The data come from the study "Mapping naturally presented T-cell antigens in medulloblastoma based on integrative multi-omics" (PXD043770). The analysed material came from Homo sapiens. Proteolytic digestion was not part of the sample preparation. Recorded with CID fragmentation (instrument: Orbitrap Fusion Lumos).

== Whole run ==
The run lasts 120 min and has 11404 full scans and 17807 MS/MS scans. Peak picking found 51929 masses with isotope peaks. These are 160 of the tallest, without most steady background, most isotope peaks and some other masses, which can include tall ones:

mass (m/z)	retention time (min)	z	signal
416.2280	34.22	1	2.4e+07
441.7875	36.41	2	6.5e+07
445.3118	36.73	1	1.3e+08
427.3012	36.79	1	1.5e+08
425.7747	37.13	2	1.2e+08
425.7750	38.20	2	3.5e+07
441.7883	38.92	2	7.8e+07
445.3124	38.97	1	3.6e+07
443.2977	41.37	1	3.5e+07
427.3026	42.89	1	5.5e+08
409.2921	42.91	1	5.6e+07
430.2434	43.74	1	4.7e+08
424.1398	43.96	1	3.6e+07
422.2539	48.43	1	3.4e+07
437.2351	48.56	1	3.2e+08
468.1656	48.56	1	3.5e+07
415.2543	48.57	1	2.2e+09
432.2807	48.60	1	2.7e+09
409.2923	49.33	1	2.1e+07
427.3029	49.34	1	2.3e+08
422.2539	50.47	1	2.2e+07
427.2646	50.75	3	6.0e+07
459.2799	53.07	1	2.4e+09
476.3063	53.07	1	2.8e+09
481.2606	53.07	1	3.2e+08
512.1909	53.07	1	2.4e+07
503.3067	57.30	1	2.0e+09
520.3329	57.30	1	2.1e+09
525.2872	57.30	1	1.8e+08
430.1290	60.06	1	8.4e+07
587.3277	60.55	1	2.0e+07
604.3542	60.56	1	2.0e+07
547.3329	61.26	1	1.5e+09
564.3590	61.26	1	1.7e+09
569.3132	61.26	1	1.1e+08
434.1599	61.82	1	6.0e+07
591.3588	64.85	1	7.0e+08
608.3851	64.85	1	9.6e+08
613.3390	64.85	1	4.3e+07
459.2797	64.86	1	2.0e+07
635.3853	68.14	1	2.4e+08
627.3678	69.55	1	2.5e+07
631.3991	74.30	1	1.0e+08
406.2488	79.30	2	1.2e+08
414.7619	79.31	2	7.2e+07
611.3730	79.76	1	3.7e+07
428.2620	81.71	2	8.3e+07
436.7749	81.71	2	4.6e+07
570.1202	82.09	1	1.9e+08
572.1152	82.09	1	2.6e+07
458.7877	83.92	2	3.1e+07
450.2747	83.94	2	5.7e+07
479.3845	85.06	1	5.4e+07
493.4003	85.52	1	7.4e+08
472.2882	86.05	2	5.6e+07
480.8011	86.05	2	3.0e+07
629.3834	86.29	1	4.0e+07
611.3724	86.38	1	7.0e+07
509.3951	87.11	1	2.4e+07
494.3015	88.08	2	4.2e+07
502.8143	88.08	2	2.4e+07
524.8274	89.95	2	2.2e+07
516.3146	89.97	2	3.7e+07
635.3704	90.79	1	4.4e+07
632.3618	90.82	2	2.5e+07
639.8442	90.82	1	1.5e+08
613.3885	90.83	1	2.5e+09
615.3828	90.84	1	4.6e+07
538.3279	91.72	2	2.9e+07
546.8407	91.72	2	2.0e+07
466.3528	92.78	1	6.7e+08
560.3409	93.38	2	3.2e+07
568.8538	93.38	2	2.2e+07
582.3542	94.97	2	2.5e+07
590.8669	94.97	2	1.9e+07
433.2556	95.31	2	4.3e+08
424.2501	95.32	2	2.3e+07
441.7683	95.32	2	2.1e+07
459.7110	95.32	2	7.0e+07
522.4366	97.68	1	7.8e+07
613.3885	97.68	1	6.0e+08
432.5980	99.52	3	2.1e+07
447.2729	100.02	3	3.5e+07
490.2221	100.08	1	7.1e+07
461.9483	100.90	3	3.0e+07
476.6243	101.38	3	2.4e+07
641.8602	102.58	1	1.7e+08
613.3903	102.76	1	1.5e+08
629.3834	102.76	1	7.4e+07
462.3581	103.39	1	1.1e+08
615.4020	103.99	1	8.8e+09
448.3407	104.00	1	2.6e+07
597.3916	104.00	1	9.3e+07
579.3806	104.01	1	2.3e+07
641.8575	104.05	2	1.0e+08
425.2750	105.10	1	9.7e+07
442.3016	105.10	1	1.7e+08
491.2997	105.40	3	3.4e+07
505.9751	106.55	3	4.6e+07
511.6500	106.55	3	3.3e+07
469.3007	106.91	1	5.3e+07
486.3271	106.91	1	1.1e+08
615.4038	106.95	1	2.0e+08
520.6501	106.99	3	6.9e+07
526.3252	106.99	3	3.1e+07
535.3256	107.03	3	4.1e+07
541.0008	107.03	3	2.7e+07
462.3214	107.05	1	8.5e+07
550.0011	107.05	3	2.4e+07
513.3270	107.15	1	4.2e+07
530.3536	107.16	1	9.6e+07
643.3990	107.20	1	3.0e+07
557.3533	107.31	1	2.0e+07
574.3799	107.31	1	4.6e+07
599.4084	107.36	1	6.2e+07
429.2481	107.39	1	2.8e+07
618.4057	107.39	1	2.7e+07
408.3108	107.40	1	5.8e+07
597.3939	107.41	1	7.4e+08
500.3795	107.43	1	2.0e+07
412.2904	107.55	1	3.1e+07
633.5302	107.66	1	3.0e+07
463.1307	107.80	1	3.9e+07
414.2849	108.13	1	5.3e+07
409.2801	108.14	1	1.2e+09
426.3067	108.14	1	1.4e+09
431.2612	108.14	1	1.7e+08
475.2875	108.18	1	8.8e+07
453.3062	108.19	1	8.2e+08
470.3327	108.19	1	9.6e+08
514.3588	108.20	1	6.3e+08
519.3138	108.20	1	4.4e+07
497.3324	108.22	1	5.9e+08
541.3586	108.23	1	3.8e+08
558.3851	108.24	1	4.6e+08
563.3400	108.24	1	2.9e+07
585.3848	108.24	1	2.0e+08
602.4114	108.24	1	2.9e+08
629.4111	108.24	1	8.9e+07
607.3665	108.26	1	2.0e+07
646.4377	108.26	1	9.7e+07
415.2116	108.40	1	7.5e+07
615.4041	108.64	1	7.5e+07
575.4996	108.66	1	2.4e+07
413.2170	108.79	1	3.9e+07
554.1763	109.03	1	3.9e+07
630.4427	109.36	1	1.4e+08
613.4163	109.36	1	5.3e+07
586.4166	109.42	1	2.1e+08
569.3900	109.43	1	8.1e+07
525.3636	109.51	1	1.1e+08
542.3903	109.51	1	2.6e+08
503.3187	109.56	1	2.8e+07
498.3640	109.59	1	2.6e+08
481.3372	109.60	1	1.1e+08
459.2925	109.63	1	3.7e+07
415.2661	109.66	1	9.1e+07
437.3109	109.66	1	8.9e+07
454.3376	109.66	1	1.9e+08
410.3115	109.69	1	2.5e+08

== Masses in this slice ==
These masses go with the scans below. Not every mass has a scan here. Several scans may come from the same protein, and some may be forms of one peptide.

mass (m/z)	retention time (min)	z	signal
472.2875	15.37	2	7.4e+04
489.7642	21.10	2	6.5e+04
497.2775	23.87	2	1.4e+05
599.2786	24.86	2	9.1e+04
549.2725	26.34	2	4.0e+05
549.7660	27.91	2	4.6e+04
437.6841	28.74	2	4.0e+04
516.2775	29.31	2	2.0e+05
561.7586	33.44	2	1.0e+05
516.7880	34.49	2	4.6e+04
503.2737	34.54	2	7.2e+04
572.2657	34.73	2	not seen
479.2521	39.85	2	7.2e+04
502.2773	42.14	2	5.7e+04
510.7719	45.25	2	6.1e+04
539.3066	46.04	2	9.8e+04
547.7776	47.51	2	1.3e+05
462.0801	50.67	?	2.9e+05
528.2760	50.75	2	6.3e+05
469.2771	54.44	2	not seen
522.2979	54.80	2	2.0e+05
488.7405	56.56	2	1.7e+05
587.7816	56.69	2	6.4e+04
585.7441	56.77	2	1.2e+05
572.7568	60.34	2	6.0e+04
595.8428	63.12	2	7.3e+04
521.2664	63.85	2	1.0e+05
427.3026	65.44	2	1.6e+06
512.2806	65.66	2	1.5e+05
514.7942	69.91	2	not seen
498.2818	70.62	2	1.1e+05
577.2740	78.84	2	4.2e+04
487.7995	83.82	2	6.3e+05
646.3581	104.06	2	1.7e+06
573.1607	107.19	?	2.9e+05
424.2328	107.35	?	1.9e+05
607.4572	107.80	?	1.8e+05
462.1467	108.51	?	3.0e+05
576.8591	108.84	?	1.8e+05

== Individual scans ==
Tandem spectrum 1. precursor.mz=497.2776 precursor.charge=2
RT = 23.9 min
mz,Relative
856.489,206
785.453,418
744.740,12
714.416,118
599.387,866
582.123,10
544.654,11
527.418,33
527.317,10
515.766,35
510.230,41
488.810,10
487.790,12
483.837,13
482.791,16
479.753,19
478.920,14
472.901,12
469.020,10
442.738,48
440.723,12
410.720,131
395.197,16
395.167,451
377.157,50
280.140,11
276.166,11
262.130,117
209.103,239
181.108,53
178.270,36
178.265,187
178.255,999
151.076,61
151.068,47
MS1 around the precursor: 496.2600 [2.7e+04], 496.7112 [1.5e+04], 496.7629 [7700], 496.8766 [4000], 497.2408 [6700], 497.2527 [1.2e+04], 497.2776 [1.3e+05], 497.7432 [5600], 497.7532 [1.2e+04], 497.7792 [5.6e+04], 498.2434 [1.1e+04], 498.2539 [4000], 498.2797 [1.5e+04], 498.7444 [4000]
Fragment ions:
181.108 → a_2
209.103 → b_2
262.130 → b_3-H2O
276.166 → y_2
280.140 → b_3
377.157 → b_4-H2O
395.167 → b_4
599.387 → y_5
714.416 → y_6
785.453 → y_7
856.489 → y_8
Putative IDs: {"HAADPIITR": "99%"}
From: ADP-ribose pyrophosphatase, mitochondrial (NUDT9, Q9BW91)

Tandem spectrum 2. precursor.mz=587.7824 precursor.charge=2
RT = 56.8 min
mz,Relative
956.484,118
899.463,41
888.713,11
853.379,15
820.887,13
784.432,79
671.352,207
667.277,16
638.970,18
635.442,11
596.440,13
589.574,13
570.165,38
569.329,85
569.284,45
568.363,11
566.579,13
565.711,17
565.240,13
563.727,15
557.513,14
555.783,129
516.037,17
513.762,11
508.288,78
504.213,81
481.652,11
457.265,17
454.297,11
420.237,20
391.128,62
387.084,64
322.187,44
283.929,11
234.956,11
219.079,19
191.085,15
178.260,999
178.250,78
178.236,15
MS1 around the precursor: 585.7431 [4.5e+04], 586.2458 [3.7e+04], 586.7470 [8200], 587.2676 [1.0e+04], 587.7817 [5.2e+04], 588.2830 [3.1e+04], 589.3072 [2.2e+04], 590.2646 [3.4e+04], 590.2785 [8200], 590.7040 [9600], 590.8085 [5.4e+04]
Fragment ions:
191.085 → a_2
219.079 → b_2
322.187 → y_2
391.128 → b_4
504.213 → b_5
508.288 → y_4
555.783 → parent-CH4SO^2+
667.277 → b_6
671.352 → y_5
784.432 → y_6
853.379 → b_8
899.463 → y_7
956.484 → y_8
Putative IDs: {"M[Oxidation]AGDIYSVFR": "99%"}
From: Perilipin-2 (PLIN2, Q99541)

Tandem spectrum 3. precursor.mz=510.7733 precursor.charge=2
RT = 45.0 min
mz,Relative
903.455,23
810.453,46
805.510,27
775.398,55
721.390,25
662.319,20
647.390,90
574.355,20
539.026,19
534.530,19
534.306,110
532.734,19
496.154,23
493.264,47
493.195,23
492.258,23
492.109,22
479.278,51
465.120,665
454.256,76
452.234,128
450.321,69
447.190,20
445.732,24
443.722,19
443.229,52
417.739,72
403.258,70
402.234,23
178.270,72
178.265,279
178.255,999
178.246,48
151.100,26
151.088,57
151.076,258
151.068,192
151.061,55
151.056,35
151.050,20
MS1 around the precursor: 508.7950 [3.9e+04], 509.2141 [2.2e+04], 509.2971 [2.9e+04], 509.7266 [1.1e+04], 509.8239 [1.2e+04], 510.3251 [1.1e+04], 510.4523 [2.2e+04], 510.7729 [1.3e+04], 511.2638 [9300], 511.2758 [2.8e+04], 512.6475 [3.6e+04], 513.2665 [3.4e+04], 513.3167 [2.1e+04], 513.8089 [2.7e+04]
Fragment ions:
417.739 → y_7^2+
443.229 → b_8-H2O^2+
443.722 → b_8-NH3^2+
447.190 → b_4
452.234 → b_8^2+
574.355 → y_5
662.319 → b_6
721.390 → y_6
775.398 → b_7
903.455 → b_8
Putative IDs: {"DALM[Oxidation]KSLQV": "90%"}
From: G-rich sequence factor 1 (GRSF1, Q12849)

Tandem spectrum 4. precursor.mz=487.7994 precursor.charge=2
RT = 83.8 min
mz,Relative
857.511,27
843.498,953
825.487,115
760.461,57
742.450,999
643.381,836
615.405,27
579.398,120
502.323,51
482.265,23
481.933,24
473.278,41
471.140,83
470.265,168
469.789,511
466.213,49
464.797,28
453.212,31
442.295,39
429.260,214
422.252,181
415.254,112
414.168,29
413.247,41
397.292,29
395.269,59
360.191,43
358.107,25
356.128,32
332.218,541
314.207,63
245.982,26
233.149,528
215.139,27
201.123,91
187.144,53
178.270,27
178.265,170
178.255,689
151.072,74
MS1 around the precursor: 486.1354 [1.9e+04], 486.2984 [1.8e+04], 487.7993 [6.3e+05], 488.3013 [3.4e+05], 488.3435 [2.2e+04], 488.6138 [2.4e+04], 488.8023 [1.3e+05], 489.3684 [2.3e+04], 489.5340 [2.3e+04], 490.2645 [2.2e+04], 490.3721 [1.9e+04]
Fragment ions:
201.123 → internal VT
215.139 → y_2-H2O
233.149 → y_2
314.207 → y_3-H2O
332.218 → y_3
360.191 → b_3
473.278 → b_4
502.323 → y_5
615.405 → y_6
643.381 → b_6
742.450 → b_7
760.461 → y_7-H2O
825.487 → b_8-H2O
843.498 → b_8
857.511 → y_8-H2O
Putative IDs: {"VPYIGIVTI": "99%"}
From: Signal peptidase complex catalytic subunit SEC11A (SEC11A, P67812)

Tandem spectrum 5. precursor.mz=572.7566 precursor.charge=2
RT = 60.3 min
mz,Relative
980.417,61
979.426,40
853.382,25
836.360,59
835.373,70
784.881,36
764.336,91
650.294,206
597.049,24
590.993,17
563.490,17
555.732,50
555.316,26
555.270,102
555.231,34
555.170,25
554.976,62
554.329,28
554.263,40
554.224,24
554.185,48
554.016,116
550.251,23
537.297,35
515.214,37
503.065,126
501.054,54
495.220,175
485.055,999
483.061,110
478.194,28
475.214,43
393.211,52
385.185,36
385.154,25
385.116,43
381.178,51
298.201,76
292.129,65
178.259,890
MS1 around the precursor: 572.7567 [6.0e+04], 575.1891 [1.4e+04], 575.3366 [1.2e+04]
Fragment ions:
292.129 → b_2
381.178 → y_3
478.194 → y_4-NH3
495.220 → y_4
650.294 → b_5
764.336 → b_6
835.373 → y_7-H2O
836.360 → y_7-NH3
853.382 → y_7
979.426 → b_8
Putative IDs: {"YQPNFNTNF": "99%"}
From: Cytoplasmic FMR1-interacting protein 1 (CYFIP1, Q7L576)

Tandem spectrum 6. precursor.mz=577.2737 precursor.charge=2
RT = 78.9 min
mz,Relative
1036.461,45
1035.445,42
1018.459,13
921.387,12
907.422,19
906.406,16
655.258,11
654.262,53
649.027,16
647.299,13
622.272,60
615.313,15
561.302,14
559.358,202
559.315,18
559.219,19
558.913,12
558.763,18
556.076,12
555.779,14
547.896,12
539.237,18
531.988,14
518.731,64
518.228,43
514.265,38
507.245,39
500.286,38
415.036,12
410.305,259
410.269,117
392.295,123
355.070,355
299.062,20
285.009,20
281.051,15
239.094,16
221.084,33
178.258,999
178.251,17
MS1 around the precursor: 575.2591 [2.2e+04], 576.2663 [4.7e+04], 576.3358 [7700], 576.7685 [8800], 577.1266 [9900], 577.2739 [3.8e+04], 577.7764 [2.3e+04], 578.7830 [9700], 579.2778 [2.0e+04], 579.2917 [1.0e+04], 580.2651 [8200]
Fragment ions: -
Putative IDs: none found

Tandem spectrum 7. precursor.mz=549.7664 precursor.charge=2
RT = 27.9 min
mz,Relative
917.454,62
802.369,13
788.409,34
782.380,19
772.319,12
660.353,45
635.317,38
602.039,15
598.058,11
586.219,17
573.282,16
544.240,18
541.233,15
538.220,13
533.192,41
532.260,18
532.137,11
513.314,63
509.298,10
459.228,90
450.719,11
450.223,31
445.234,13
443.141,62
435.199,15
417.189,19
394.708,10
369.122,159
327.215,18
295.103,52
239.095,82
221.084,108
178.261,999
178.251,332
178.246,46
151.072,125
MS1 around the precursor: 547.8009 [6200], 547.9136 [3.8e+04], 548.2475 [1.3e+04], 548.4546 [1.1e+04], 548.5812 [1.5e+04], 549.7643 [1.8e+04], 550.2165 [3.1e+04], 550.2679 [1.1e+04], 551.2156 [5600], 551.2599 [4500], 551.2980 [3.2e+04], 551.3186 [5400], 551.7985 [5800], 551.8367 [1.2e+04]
Fragment ions:
327.215 → b_3
394.708 → b_7^2+
450.223 → b_8-H2O^2+
450.719 → b_8-NH3^2+
459.228 → b_8^2+
513.314 → b_5
586.219 → y_4
660.353 → b_6
772.319 → y_6
788.409 → b_7
917.454 → b_8
Putative IDs: {"RVASVM[Oxidation]QEY": "90%"}
From: Proteasome subunit alpha type-2 (PSMA2, P25787)

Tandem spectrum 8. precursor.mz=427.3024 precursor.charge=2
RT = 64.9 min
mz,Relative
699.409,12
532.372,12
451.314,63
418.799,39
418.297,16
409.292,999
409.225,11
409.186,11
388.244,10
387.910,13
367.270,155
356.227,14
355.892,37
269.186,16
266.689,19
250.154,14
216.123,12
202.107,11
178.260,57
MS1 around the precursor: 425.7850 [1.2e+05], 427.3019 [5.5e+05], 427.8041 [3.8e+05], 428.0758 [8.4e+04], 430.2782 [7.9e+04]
Fragment ions: -
Putative IDs: not identified

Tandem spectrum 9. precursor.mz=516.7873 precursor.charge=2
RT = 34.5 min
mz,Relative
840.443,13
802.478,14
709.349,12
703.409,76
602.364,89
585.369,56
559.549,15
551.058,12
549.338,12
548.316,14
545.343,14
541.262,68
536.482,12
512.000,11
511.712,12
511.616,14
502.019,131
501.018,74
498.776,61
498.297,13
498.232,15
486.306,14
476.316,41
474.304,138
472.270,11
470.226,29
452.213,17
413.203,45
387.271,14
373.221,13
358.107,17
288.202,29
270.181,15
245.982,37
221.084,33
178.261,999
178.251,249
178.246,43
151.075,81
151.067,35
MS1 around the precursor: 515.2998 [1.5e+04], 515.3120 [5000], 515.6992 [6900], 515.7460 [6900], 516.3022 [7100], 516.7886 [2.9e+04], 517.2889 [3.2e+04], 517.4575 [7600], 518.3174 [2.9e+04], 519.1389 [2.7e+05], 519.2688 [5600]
Fragment ions:
288.202 → y_2
387.271 → y_3
413.203 → b_4-H2O
470.226 → b_5-H2O
474.304 → y_4
541.262 → b_6-H2O
545.343 → y_5
602.364 → y_6
703.409 → y_7
802.478 → y_8
840.443 → b_9-H2O
Putative IDs: {"ETVTGASVIR": "99%"}
From: ATP-binding cassette sub-family C member 3 (ABCC3, O15438)

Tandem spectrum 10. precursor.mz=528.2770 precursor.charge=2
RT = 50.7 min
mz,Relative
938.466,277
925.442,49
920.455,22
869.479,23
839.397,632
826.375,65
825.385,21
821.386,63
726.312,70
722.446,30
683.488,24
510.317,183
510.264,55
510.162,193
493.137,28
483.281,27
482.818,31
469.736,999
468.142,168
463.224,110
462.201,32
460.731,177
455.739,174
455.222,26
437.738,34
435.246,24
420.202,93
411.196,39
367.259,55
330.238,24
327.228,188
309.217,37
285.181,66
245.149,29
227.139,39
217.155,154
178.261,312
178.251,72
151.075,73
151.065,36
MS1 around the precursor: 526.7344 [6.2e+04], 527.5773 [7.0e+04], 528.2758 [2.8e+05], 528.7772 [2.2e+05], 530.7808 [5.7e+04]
Fragment ions:
217.155 → y_2
330.238 → y_3
411.196 → b_7-H2O^2+
420.202 → b_7^2+
435.246 → y_7^2+
460.731 → b_8-H2O^2+
462.201 → b_4
469.736 → b_8^2+
722.446 → y_6
726.312 → b_6
821.386 → b_7-H2O
839.397 → b_7
869.479 → y_7
920.455 → b_8-H2O
938.466 → b_8
Putative IDs: {"DAM[Oxidation]KYTIVV": "99%"}
From: ATP synthase F(1) complex subunit alpha, mitochondrial (ATP5F1A, P25705)

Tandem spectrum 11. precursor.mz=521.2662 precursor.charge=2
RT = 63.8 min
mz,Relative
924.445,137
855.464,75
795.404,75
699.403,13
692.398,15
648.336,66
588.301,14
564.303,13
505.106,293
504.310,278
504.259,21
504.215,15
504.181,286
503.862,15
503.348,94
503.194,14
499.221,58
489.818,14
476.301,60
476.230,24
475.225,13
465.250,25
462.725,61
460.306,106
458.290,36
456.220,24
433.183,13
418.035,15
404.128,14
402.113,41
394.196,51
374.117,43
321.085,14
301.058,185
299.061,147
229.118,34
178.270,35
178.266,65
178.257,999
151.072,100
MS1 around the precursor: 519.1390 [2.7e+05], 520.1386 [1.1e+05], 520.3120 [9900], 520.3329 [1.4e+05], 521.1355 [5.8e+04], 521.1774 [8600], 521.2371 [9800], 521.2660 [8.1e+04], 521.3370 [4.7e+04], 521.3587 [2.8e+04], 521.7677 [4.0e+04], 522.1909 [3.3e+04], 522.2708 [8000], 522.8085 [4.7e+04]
Fragment ions:
229.118 → y_2-H2O
394.196 → y_3
462.725 → b_8^2+
564.303 → y_5
648.336 → b_6
692.398 → y_6
795.404 → b_7
855.464 → y_7
924.445 → b_8
Putative IDs: {"DAYKGLFEV": "90%"}
From: Adipocyte plasma membrane-associated protein (APMAP, Q9HDC9)

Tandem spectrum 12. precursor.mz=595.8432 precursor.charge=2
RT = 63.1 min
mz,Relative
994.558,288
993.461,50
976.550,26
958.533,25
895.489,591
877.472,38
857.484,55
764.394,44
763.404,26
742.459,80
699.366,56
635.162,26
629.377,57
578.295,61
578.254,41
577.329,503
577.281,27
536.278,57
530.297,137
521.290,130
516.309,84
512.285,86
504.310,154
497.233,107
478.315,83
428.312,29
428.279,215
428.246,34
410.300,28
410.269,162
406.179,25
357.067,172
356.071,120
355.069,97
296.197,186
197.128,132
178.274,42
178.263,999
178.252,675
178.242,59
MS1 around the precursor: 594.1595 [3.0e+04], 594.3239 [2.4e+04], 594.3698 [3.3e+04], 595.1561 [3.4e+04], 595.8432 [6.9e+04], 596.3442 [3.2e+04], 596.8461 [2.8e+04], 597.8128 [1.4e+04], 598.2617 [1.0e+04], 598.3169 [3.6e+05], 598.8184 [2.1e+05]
Fragment ions:
197.128 → b_2
296.197 → b_3
521.290 → b_10-H2O^2+
530.297 → b_10^2+
629.377 → b_6
699.366 → y_6
742.459 → b_7
857.484 → b_8
877.472 → y_8-H2O
895.489 → y_8
958.533 → b_9
976.550 → y_9-H2O
994.558 → y_9
Putative IDs: {"PVVPVHLDTTI": "99%"}
From: Eosinophil cationic protein (RNASE3, P12724)

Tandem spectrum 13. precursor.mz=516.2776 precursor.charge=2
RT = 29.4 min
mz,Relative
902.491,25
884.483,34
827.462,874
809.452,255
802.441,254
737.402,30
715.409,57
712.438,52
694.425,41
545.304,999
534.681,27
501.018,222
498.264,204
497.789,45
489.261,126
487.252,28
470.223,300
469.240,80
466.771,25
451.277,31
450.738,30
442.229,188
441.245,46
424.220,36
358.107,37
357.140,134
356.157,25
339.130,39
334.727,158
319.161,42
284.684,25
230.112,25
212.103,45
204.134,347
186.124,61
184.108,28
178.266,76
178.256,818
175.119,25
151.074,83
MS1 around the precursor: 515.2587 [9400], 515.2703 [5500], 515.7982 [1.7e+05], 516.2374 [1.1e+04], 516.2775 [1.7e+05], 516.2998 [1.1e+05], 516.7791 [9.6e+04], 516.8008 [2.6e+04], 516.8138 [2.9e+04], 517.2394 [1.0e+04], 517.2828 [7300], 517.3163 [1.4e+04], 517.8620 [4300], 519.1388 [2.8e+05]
Fragment ions:
175.119 → y_1
212.103 → b_2-H2O
230.112 → b_2
356.157 → b_4-H2O
357.140 → b_4-NH3
469.240 → b_5-H2O
470.223 → b_5-NH3
487.252 → b_5
545.304 → y_5
715.409 → y_7
802.441 → y_8
Putative IDs: {"QTSGLPSSVR": "90%"}
From: Diphosphoinositol polyphosphate phosphohydrolase 2 (NUDT4, Q9NZJ9) (or a close relative)

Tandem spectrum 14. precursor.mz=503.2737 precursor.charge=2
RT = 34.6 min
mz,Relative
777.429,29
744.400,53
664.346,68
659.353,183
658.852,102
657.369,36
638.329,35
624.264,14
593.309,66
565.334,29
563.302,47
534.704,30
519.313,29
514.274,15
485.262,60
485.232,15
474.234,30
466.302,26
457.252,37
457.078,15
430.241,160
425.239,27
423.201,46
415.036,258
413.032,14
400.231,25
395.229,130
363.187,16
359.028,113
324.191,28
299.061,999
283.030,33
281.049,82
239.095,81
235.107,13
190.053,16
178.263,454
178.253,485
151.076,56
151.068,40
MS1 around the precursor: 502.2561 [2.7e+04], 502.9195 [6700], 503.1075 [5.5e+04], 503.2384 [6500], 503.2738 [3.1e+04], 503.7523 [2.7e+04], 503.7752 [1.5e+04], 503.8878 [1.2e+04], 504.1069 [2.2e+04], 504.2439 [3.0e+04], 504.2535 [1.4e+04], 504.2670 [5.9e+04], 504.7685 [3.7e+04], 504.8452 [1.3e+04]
Fragment ions:
324.191 → b_3-H2O
395.229 → b_4-H2O
423.201 → y_3
430.241 → y_8-NH3^2+
565.334 → b_6-H2O
593.309 → y_5
664.346 → y_6
777.429 → y_7
Putative IDs: {"EVIAVATM[Oxidation]R": "90%"}
From: Polyunsaturated fatty acid lipoxygenase ALOX12 (ALOX12, P18054)

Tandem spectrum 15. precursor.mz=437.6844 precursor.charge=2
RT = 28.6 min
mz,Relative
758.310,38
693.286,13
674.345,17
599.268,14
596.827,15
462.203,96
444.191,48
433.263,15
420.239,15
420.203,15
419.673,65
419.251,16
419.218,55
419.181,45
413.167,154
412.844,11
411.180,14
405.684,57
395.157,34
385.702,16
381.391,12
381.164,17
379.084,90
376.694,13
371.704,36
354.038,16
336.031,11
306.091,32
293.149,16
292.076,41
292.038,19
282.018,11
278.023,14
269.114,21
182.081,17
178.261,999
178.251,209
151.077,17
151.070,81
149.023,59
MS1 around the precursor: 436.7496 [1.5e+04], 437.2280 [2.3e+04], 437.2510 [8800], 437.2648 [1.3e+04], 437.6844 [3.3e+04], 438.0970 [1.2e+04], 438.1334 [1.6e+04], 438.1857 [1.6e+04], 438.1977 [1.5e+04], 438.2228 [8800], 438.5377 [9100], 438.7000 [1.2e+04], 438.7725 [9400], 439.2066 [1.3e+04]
Fragment ions:
182.081 → y_1
269.114 → y_2
395.157 → y_4-H2O
405.684 → parent-CH4SO^2+
413.167 → y_4
444.191 → b_5-H2O
462.203 → b_5
599.268 → y_6
693.286 → b_8
Putative IDs: {"GAM[Oxidation]SVGSSY": "85%"}
From: Pleckstrin homology-like domain family B member 1 (PHLDB1, Q86UU1)

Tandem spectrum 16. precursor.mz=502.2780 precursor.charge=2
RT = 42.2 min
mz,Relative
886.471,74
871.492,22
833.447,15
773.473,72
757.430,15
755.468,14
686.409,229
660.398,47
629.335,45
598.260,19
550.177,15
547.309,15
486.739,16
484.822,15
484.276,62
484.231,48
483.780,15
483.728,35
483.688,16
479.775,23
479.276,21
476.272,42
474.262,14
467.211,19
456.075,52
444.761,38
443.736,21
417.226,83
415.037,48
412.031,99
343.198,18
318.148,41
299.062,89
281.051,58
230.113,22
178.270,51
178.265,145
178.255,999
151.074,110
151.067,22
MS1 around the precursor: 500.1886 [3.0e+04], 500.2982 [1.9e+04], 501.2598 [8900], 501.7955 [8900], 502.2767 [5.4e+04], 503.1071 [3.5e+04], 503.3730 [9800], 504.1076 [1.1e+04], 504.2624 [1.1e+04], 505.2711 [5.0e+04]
Fragment ions:
318.148 → b_3
417.226 → y_7^2+
443.736 → b_8^2+
476.272 → y_4
629.335 → b_6
686.409 → y_6
757.430 → b_7
833.447 → y_7
886.471 → b_8
Putative IDs: {"GLM[Oxidation]PLTKEV": "99%"}
From: Gamma-aminobutyric acid type B receptor subunit 2 (GABBR2, O75899)

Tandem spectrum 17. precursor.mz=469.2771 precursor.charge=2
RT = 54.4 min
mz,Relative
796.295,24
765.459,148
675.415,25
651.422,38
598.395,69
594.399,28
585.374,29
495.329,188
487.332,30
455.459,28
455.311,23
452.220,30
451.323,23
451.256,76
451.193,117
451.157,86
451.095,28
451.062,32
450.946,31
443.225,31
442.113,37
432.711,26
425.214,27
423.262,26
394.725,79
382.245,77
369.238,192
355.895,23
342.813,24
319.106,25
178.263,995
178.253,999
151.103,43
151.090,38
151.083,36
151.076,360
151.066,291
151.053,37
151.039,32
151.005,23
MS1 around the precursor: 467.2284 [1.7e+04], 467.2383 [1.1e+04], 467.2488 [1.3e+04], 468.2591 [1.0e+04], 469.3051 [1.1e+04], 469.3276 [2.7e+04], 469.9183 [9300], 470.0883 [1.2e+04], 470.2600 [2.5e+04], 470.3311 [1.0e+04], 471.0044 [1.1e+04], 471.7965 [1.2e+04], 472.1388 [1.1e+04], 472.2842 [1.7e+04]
Fragment ions:
382.245 → y_3
394.725 → b_8-H2O^2+
425.214 → b_5-H2O
443.225 → b_5
495.329 → y_4
594.399 → y_5
651.422 → y_6
765.459 → y_7
Putative IDs: {"ATNGVLHIL": "75%", "ATNGVIHII": "15%"}
From: Stabilin-1 (STAB1, Q9NY15) (or a close relative)

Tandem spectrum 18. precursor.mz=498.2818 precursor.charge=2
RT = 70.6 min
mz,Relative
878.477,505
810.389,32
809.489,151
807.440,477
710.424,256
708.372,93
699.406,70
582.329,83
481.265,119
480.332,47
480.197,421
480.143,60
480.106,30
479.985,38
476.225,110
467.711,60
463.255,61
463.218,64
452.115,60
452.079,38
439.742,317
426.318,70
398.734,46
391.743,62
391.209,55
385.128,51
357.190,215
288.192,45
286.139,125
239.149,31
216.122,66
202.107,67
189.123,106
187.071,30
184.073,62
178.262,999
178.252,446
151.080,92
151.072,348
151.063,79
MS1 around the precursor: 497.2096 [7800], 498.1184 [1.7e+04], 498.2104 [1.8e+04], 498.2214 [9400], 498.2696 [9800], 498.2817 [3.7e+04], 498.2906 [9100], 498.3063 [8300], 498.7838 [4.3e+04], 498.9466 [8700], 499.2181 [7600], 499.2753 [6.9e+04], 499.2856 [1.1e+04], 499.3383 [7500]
Fragment ions:
187.071 → b_2
189.123 → y_2
286.139 → b_3
288.192 → y_3
439.742 → b_8^2+
582.329 → y_5
708.372 → b_6
710.424 → y_6
807.440 → b_7
809.489 → y_7
878.477 → b_8
Putative IDs: {"DAVKFFVAV": "99%"}
From: C-Jun-amino-terminal kinase-interacting protein 4 (SPAG9, O60271)

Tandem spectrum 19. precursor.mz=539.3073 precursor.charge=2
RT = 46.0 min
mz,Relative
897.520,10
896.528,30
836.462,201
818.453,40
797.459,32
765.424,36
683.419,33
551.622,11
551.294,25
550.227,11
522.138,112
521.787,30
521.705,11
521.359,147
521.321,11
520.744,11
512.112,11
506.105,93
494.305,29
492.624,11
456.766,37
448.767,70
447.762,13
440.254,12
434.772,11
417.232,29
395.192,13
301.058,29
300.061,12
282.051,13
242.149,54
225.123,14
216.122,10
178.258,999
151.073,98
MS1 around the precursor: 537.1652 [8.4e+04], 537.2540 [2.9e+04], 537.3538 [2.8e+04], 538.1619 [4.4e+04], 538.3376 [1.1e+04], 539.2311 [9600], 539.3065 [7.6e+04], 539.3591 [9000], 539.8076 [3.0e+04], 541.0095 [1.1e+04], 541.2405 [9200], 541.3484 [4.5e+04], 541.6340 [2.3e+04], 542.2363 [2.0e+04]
Fragment ions:
225.123 → b_2-NH3
242.149 → b_2
395.192 → y_3
447.762 → b_8-H2O^2+
456.766 → b_8^2+
551.294 → y_4
683.419 → b_6
765.424 → y_6
818.453 → y_7-H2O
836.462 → y_7
Putative IDs: {"IQATIRTQF": "99%"}
From: ATP-binding cassette sub-family C member 3 (ABCC3, O15438)

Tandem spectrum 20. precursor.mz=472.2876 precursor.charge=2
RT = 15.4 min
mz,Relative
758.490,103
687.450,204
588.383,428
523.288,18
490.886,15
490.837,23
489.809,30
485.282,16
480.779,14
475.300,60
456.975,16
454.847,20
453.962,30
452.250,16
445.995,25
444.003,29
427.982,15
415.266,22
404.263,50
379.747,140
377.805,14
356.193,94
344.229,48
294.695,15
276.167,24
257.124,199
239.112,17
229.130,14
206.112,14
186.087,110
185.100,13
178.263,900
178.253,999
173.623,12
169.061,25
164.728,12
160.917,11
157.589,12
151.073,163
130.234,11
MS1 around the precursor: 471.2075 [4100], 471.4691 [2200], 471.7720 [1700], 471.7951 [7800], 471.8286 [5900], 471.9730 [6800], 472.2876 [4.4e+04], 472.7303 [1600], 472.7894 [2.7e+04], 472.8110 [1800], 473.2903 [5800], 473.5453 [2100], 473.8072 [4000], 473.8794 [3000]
Fragment ions:
169.061 → b_2-NH3
186.087 → b_2
229.130 → a_3
239.112 → b_3-H2O
257.124 → b_3
276.167 → y_2
294.695 → y_5^2+
344.229 → y_6^2+
356.193 → b_4
379.747 → y_7^2+
404.263 → y_3
415.266 → y_8^2+
452.250 → b_5-NH3
475.300 → y_4
523.288 → b_6-NH3
588.383 → y_5
687.450 → y_6
758.490 → y_7
Putative IDs: {"NAAVIAKTR": "99%"}
From: Neurabin-1 (PPP1R9A, Q9ULJ8)

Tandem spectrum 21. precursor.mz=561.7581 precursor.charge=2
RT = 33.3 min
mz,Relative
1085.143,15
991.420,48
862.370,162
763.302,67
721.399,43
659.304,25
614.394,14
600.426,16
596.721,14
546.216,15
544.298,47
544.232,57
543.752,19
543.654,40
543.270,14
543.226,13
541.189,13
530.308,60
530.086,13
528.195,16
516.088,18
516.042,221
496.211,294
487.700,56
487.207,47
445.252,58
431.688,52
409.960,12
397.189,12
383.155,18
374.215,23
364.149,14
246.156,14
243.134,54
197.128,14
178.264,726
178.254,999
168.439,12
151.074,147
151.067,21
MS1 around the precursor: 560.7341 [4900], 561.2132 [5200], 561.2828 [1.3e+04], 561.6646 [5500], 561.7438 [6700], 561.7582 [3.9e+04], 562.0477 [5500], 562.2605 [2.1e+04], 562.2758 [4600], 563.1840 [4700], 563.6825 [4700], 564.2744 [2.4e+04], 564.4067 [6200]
Fragment ions: -
Putative IDs: unassigned

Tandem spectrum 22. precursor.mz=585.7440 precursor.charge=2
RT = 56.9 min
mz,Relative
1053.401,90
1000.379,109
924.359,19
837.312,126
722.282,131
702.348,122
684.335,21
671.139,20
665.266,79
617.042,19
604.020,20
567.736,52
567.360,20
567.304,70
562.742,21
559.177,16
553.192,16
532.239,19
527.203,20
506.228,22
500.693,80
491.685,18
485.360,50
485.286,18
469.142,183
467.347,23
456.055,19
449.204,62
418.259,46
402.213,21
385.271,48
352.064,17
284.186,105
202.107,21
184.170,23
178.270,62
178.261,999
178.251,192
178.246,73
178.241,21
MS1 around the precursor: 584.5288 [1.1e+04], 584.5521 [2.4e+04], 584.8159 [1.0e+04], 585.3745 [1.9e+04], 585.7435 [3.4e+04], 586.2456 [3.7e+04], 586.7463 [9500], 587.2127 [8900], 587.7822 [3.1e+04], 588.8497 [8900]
Fragment ions: -
Putative IDs: unknown

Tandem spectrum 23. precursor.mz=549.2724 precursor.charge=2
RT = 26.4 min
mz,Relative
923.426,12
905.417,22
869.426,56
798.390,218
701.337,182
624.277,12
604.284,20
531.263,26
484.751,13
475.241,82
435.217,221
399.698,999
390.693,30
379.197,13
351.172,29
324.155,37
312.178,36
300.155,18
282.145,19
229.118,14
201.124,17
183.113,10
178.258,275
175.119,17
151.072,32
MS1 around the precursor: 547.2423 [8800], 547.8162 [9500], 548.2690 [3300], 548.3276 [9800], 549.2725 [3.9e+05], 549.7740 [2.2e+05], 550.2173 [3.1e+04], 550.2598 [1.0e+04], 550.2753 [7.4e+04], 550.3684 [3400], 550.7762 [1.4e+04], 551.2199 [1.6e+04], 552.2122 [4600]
Fragment ions:
175.119 → y_1
201.124 → a_2
229.118 → b_2
282.145 → b_3-H2O
300.155 → b_3
312.178 → y_2
324.155 → internal PPE
351.172 → y_5^2+
379.197 → b_4-H2O
390.693 → y_6-H2O^2+
399.698 → y_6^2+
435.217 → y_7^2+
475.241 → y_3
484.751 → y_8^2+
604.284 → y_4
624.277 → internal PPEYH
701.337 → y_5
798.390 → y_6
869.426 → y_7
905.417 → b_8-H2O
923.426 → b_8
Putative IDs: {"EVAPPEYHR": "99%"}
From: Mortality factor 4-like protein 1 (MORF4L1, Q9UBU8)

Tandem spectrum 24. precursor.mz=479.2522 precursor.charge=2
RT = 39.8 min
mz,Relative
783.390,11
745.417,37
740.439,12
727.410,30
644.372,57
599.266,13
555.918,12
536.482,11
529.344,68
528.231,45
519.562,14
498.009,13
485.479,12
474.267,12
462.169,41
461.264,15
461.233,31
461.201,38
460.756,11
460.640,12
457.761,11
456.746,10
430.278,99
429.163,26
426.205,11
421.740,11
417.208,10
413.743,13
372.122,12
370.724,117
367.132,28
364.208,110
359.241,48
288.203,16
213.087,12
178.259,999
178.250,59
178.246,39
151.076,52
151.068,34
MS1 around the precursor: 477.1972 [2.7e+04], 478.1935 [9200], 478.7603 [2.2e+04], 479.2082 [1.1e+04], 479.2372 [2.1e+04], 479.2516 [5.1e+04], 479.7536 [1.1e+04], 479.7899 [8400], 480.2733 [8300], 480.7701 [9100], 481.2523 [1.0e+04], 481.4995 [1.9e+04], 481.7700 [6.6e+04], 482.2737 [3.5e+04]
Fragment ions:
213.087 → b_2
288.203 → y_2
359.241 → y_3
364.208 → y_7-H2O^2+
421.740 → y_8^2+
429.163 → b_4
430.278 → y_4
528.231 → b_5
529.344 → y_5
599.266 → b_6
644.372 → y_6
727.410 → y_7-H2O
745.417 → y_7
783.390 → b_8
Putative IDs: {"DPTDVAALR": "99%"}
From: TBC1 domain family member 20 (TBC1D20, Q96BZ9)

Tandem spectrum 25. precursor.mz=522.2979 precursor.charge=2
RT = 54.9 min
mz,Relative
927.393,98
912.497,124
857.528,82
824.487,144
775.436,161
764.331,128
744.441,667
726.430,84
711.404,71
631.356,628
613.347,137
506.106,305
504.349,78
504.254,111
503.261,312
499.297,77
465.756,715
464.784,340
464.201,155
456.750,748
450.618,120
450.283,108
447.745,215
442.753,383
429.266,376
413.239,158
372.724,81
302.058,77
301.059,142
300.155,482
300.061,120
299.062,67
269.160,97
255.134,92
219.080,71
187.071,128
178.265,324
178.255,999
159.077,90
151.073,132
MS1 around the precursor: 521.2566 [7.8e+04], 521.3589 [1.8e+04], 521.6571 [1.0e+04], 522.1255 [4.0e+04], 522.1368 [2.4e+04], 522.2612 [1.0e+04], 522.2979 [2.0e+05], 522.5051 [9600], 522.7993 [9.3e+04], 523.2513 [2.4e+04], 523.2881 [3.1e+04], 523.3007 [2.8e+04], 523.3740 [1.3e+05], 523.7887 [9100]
Fragment ions:
159.077 → a_2
187.071 → b_2
269.160 → y_2
300.155 → b_3
372.724 → y_6^2+
413.239 → b_4
429.266 → y_7^2+
447.745 → b_8-H2O^2+
456.750 → b_8^2+
464.784 → y_8^2+
503.261 → y_4
613.347 → y_5-H2O
631.356 → y_5
726.430 → y_6-H2O
744.441 → y_6
775.436 → b_7
857.528 → y_7
912.497 → b_8
Putative IDs: {"DALLKFSHI": "99%"}
From: Bax inhibitor 1 (TMBIM6, P55061)

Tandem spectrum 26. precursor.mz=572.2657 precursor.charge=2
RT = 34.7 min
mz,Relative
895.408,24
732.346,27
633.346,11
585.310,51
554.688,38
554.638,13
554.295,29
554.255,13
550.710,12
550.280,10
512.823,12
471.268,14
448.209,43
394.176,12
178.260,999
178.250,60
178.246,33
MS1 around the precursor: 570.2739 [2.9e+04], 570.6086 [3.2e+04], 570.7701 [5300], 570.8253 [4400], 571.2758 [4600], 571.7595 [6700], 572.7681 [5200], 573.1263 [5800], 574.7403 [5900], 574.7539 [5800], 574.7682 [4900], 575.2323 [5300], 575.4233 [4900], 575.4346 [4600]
Fragment ions:
394.176 → b_3-H2O
448.209 → y_7^2+
471.268 → y_4
585.310 → y_5
732.346 → y_6
895.408 → y_7
Putative IDs: {"FTYM[Oxidation]NPAQR": "90%"}
From: Transcription factor SOX-9 (SOX9, P48436)

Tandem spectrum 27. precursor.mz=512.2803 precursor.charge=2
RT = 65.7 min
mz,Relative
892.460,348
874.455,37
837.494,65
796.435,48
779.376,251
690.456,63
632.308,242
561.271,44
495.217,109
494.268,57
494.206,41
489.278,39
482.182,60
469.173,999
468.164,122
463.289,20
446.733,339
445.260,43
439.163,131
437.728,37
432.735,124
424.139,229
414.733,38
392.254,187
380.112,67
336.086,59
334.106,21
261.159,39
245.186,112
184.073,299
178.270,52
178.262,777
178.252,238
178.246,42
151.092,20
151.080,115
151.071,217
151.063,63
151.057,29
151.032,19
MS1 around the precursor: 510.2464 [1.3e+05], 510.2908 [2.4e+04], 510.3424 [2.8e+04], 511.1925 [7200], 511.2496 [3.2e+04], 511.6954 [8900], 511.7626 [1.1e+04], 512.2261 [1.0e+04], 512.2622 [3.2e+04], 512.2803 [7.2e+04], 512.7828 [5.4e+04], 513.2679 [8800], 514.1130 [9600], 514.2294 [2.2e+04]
Fragment ions:
245.186 → y_2
334.106 → b_3
392.254 → y_3
437.728 → b_8-H2O^2+
446.733 → b_8^2+
463.289 → y_4
561.271 → b_5
632.308 → b_6
690.456 → y_6
779.376 → b_7
837.494 → y_7
874.455 → b_8-H2O
892.460 → b_8
Putative IDs: {"DAM[Oxidation]KVAFLI": "99%"}
From: Protein LDOC1 (LDOC1, O95751)

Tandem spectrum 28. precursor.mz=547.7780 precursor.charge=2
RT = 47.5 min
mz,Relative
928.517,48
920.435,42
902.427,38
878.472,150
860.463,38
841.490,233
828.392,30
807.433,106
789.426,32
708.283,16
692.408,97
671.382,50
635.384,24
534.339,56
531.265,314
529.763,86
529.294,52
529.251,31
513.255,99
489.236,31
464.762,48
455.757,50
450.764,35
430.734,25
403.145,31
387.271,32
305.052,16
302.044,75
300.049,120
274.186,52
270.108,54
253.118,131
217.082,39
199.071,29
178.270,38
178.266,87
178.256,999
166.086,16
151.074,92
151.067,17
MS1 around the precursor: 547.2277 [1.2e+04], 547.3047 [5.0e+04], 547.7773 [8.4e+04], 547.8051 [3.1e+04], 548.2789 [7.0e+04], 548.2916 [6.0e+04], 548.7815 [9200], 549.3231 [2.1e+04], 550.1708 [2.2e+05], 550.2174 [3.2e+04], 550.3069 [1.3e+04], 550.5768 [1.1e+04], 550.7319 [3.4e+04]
Fragment ions:
199.071 → b_2-H2O
217.082 → b_2
270.108 → b_3-H2O
274.186 → y_2
387.271 → y_3
403.145 → b_4
430.734 → y_8-H2O^2+
534.339 → y_4
635.384 → y_5
692.408 → y_6
708.283 → b_7
789.426 → y_7-H2O
807.433 → y_7
860.463 → y_8-H2O
878.472 → y_8
902.427 → b_9-H2O
920.435 → b_9
Putative IDs: {"DTADGTFLVR": "99%"}
From: Phosphatidylinositol 3-kinase regulatory subunit alpha (PIK3R1, P27986)

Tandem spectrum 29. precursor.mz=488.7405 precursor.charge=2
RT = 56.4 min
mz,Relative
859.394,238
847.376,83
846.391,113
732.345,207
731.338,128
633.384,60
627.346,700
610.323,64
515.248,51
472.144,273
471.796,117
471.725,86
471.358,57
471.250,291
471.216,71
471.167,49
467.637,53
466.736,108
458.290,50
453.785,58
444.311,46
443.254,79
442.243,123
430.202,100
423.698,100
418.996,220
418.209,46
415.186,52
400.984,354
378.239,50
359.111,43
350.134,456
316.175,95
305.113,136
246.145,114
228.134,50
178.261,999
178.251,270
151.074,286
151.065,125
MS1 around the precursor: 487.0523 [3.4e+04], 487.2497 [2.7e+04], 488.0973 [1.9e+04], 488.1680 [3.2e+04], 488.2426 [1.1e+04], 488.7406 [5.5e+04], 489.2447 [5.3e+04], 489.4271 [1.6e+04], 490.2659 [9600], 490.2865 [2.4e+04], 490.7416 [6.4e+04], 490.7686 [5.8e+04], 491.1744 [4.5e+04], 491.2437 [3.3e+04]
Fragment ions:
228.134 → y_2-H2O
246.145 → y_2
350.134 → b_3
610.323 → y_6-NH3
627.346 → y_6
731.338 → b_7
859.394 → b_8
Putative IDs: {"DAYPNGLQV": "90%"}
From: Endothelin-converting enzyme 1 (ECE1, P42892)

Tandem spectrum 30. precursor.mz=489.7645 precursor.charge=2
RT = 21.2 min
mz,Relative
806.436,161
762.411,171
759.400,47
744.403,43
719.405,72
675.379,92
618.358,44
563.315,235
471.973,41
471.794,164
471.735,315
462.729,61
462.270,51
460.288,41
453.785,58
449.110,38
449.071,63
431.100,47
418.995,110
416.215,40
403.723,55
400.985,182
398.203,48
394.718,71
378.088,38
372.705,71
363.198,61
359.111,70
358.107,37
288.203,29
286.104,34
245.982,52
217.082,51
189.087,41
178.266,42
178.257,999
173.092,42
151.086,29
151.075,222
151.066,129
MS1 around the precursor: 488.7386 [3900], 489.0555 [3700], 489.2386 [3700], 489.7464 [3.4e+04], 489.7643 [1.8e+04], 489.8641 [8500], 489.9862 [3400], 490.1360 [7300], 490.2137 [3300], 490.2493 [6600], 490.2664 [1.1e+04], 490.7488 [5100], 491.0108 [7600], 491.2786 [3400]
Fragment ions:
173.092 → b_2
363.198 → y_3
394.718 → y_8-H2O^2+
398.203 → b_5-H2O
403.723 → y_8^2+
416.215 → b_5
462.270 → y_4
563.315 → y_5
719.405 → y_7
806.436 → y_8
Putative IDs: {"TASGVTVTSR": "99%"}
From: Neuron navigator 2 (NAV2, Q8IVL1)
Further peaks fit a co-eluting peptide: DTSGGTTALR (2+), giving b_2 217.082, y_2 288.203, y_4 460.288, y_6 618.358, y_7 675.379, y_8 762.411

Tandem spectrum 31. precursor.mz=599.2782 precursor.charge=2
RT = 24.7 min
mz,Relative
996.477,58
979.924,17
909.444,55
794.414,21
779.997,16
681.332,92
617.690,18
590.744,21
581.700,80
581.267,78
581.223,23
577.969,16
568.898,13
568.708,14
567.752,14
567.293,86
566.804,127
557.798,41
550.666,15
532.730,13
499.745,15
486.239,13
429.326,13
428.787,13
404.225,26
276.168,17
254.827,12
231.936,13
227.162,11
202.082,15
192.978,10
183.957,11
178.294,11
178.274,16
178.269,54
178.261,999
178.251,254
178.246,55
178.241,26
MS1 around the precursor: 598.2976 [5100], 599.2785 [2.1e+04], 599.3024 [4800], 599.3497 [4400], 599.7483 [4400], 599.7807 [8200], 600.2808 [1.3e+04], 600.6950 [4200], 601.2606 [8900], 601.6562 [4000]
Fragment ions:
202.082 → b_2
276.168 → y_2
404.225 → y_3
567.293 → y_4
681.332 → y_5
794.414 → y_6
909.444 → y_7
996.477 → y_8
Putative IDs: {"NSSDINYQTR": "99%"}
From: Tyrosine-protein phosphatase non-receptor type 12 (PTPN12, Q05209)

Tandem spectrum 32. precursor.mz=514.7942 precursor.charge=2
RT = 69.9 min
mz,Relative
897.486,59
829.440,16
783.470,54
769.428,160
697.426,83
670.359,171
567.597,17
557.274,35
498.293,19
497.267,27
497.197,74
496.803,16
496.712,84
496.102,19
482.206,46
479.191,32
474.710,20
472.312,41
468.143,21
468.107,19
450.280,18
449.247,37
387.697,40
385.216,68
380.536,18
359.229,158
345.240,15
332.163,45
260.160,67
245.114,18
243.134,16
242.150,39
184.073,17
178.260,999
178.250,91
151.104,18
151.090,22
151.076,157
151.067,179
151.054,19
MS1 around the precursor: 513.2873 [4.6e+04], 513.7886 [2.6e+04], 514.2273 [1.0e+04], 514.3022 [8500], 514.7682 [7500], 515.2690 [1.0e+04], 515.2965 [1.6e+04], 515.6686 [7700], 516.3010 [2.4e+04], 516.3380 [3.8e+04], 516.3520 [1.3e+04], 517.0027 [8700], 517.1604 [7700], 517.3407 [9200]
Fragment ions:
242.150 → y_2-H2O
243.134 → y_2-NH3
260.160 → y_2
332.163 → b_3
359.229 → y_3
472.312 → y_4
557.274 → b_5
670.359 → b_6
697.426 → y_6
769.428 → b_7
897.486 → b_8
Putative IDs: {"ALM[Oxidation]PQLVQL": "99%"}
From: Probable E3 ubiquitin-protein ligase HECTD4 (HECTD4, Q9Y4D8)

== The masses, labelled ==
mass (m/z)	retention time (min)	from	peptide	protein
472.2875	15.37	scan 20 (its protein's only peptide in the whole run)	NAAVIAKTR	PPP1R9A (rests on one peptide)
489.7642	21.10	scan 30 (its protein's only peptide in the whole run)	TASGVTVTSR	NAV2 (rests on one peptide)
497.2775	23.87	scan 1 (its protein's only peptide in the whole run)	HAADPIITR	NUDT9 (rests on one peptide)
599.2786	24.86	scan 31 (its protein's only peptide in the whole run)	NSSDINYQTR	PTPN12 (rests on one peptide)
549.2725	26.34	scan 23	EVAPPEYHR	MORF4L1
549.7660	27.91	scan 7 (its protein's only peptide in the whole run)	RVASVM[Oxidation]QEY	PSMA2 (rests on one peptide)
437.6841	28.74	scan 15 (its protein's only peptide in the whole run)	GAM[Oxidation]SVGSSY	PHLDB1 (rests on one peptide)
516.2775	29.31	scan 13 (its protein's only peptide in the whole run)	QTSGLPSSVR	NUDT4 (or a close relative) (rests on one peptide)
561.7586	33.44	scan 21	unknown	-
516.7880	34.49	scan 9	ETVTGASVIR	ABCC3
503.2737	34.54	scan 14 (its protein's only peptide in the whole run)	EVIAVATM[Oxidation]R	ALOX12 (rests on one peptide)
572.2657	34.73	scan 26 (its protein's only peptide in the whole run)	FTYM[Oxidation]NPAQR	SOX9 (rests on one peptide)
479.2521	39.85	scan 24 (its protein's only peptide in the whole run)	DPTDVAALR	TBC1D20 (rests on one peptide)
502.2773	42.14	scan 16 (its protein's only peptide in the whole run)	GLM[Oxidation]PLTKEV	GABBR2 (rests on one peptide)
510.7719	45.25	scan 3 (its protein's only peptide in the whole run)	DALM[Oxidation]KSLQV	GRSF1 (rests on one peptide)
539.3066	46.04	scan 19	IQATIRTQF	ABCC3
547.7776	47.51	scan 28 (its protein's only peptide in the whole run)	DTADGTFLVR	PIK3R1 (rests on one peptide)
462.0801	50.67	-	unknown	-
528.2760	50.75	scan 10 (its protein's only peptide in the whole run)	DAM[Oxidation]KYTIVV	ATP5F1A (rests on one peptide)
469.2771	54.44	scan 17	ATNGVLHIL (I or L uncertain)	STAB1 (or a close relative)
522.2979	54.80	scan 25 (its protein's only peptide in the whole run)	DALLKFSHI	TMBIM6 (rests on one peptide)
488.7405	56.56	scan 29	DAYPNGLQV	ECE1
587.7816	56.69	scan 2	M[Oxidation]AGDIYSVFR	PLIN2
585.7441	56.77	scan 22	unknown	-
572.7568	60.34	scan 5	YQPNFNTNF	CYFIP1
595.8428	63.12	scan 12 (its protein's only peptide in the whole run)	PVVPVHLDTTI	RNASE3 (rests on one peptide)
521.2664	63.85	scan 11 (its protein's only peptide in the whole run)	DAYKGLFEV	APMAP (rests on one peptide)
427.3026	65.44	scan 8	unknown	-
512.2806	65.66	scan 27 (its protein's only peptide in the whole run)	DAM[Oxidation]KVAFLI	LDOC1 (rests on one peptide)
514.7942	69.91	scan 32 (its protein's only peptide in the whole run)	ALM[Oxidation]PQLVQL	HECTD4 (rests on one peptide)
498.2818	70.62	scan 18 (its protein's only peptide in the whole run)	DAVKFFVAV	SPAG9 (rests on one peptide)
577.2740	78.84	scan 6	unknown	-
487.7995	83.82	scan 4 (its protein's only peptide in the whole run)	VPYIGIVTI	SEC11A (rests on one peptide)
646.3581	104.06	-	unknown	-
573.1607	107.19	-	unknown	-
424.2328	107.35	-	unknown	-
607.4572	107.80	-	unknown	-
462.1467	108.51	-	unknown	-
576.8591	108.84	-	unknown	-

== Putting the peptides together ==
- Scans 9 and 19: 2 peptides of ATP-binding cassette sub-family C member 3 (ABCC3, O15438). These scans cover residues 1153-1162 and 1464-1472 of its 1527 residues.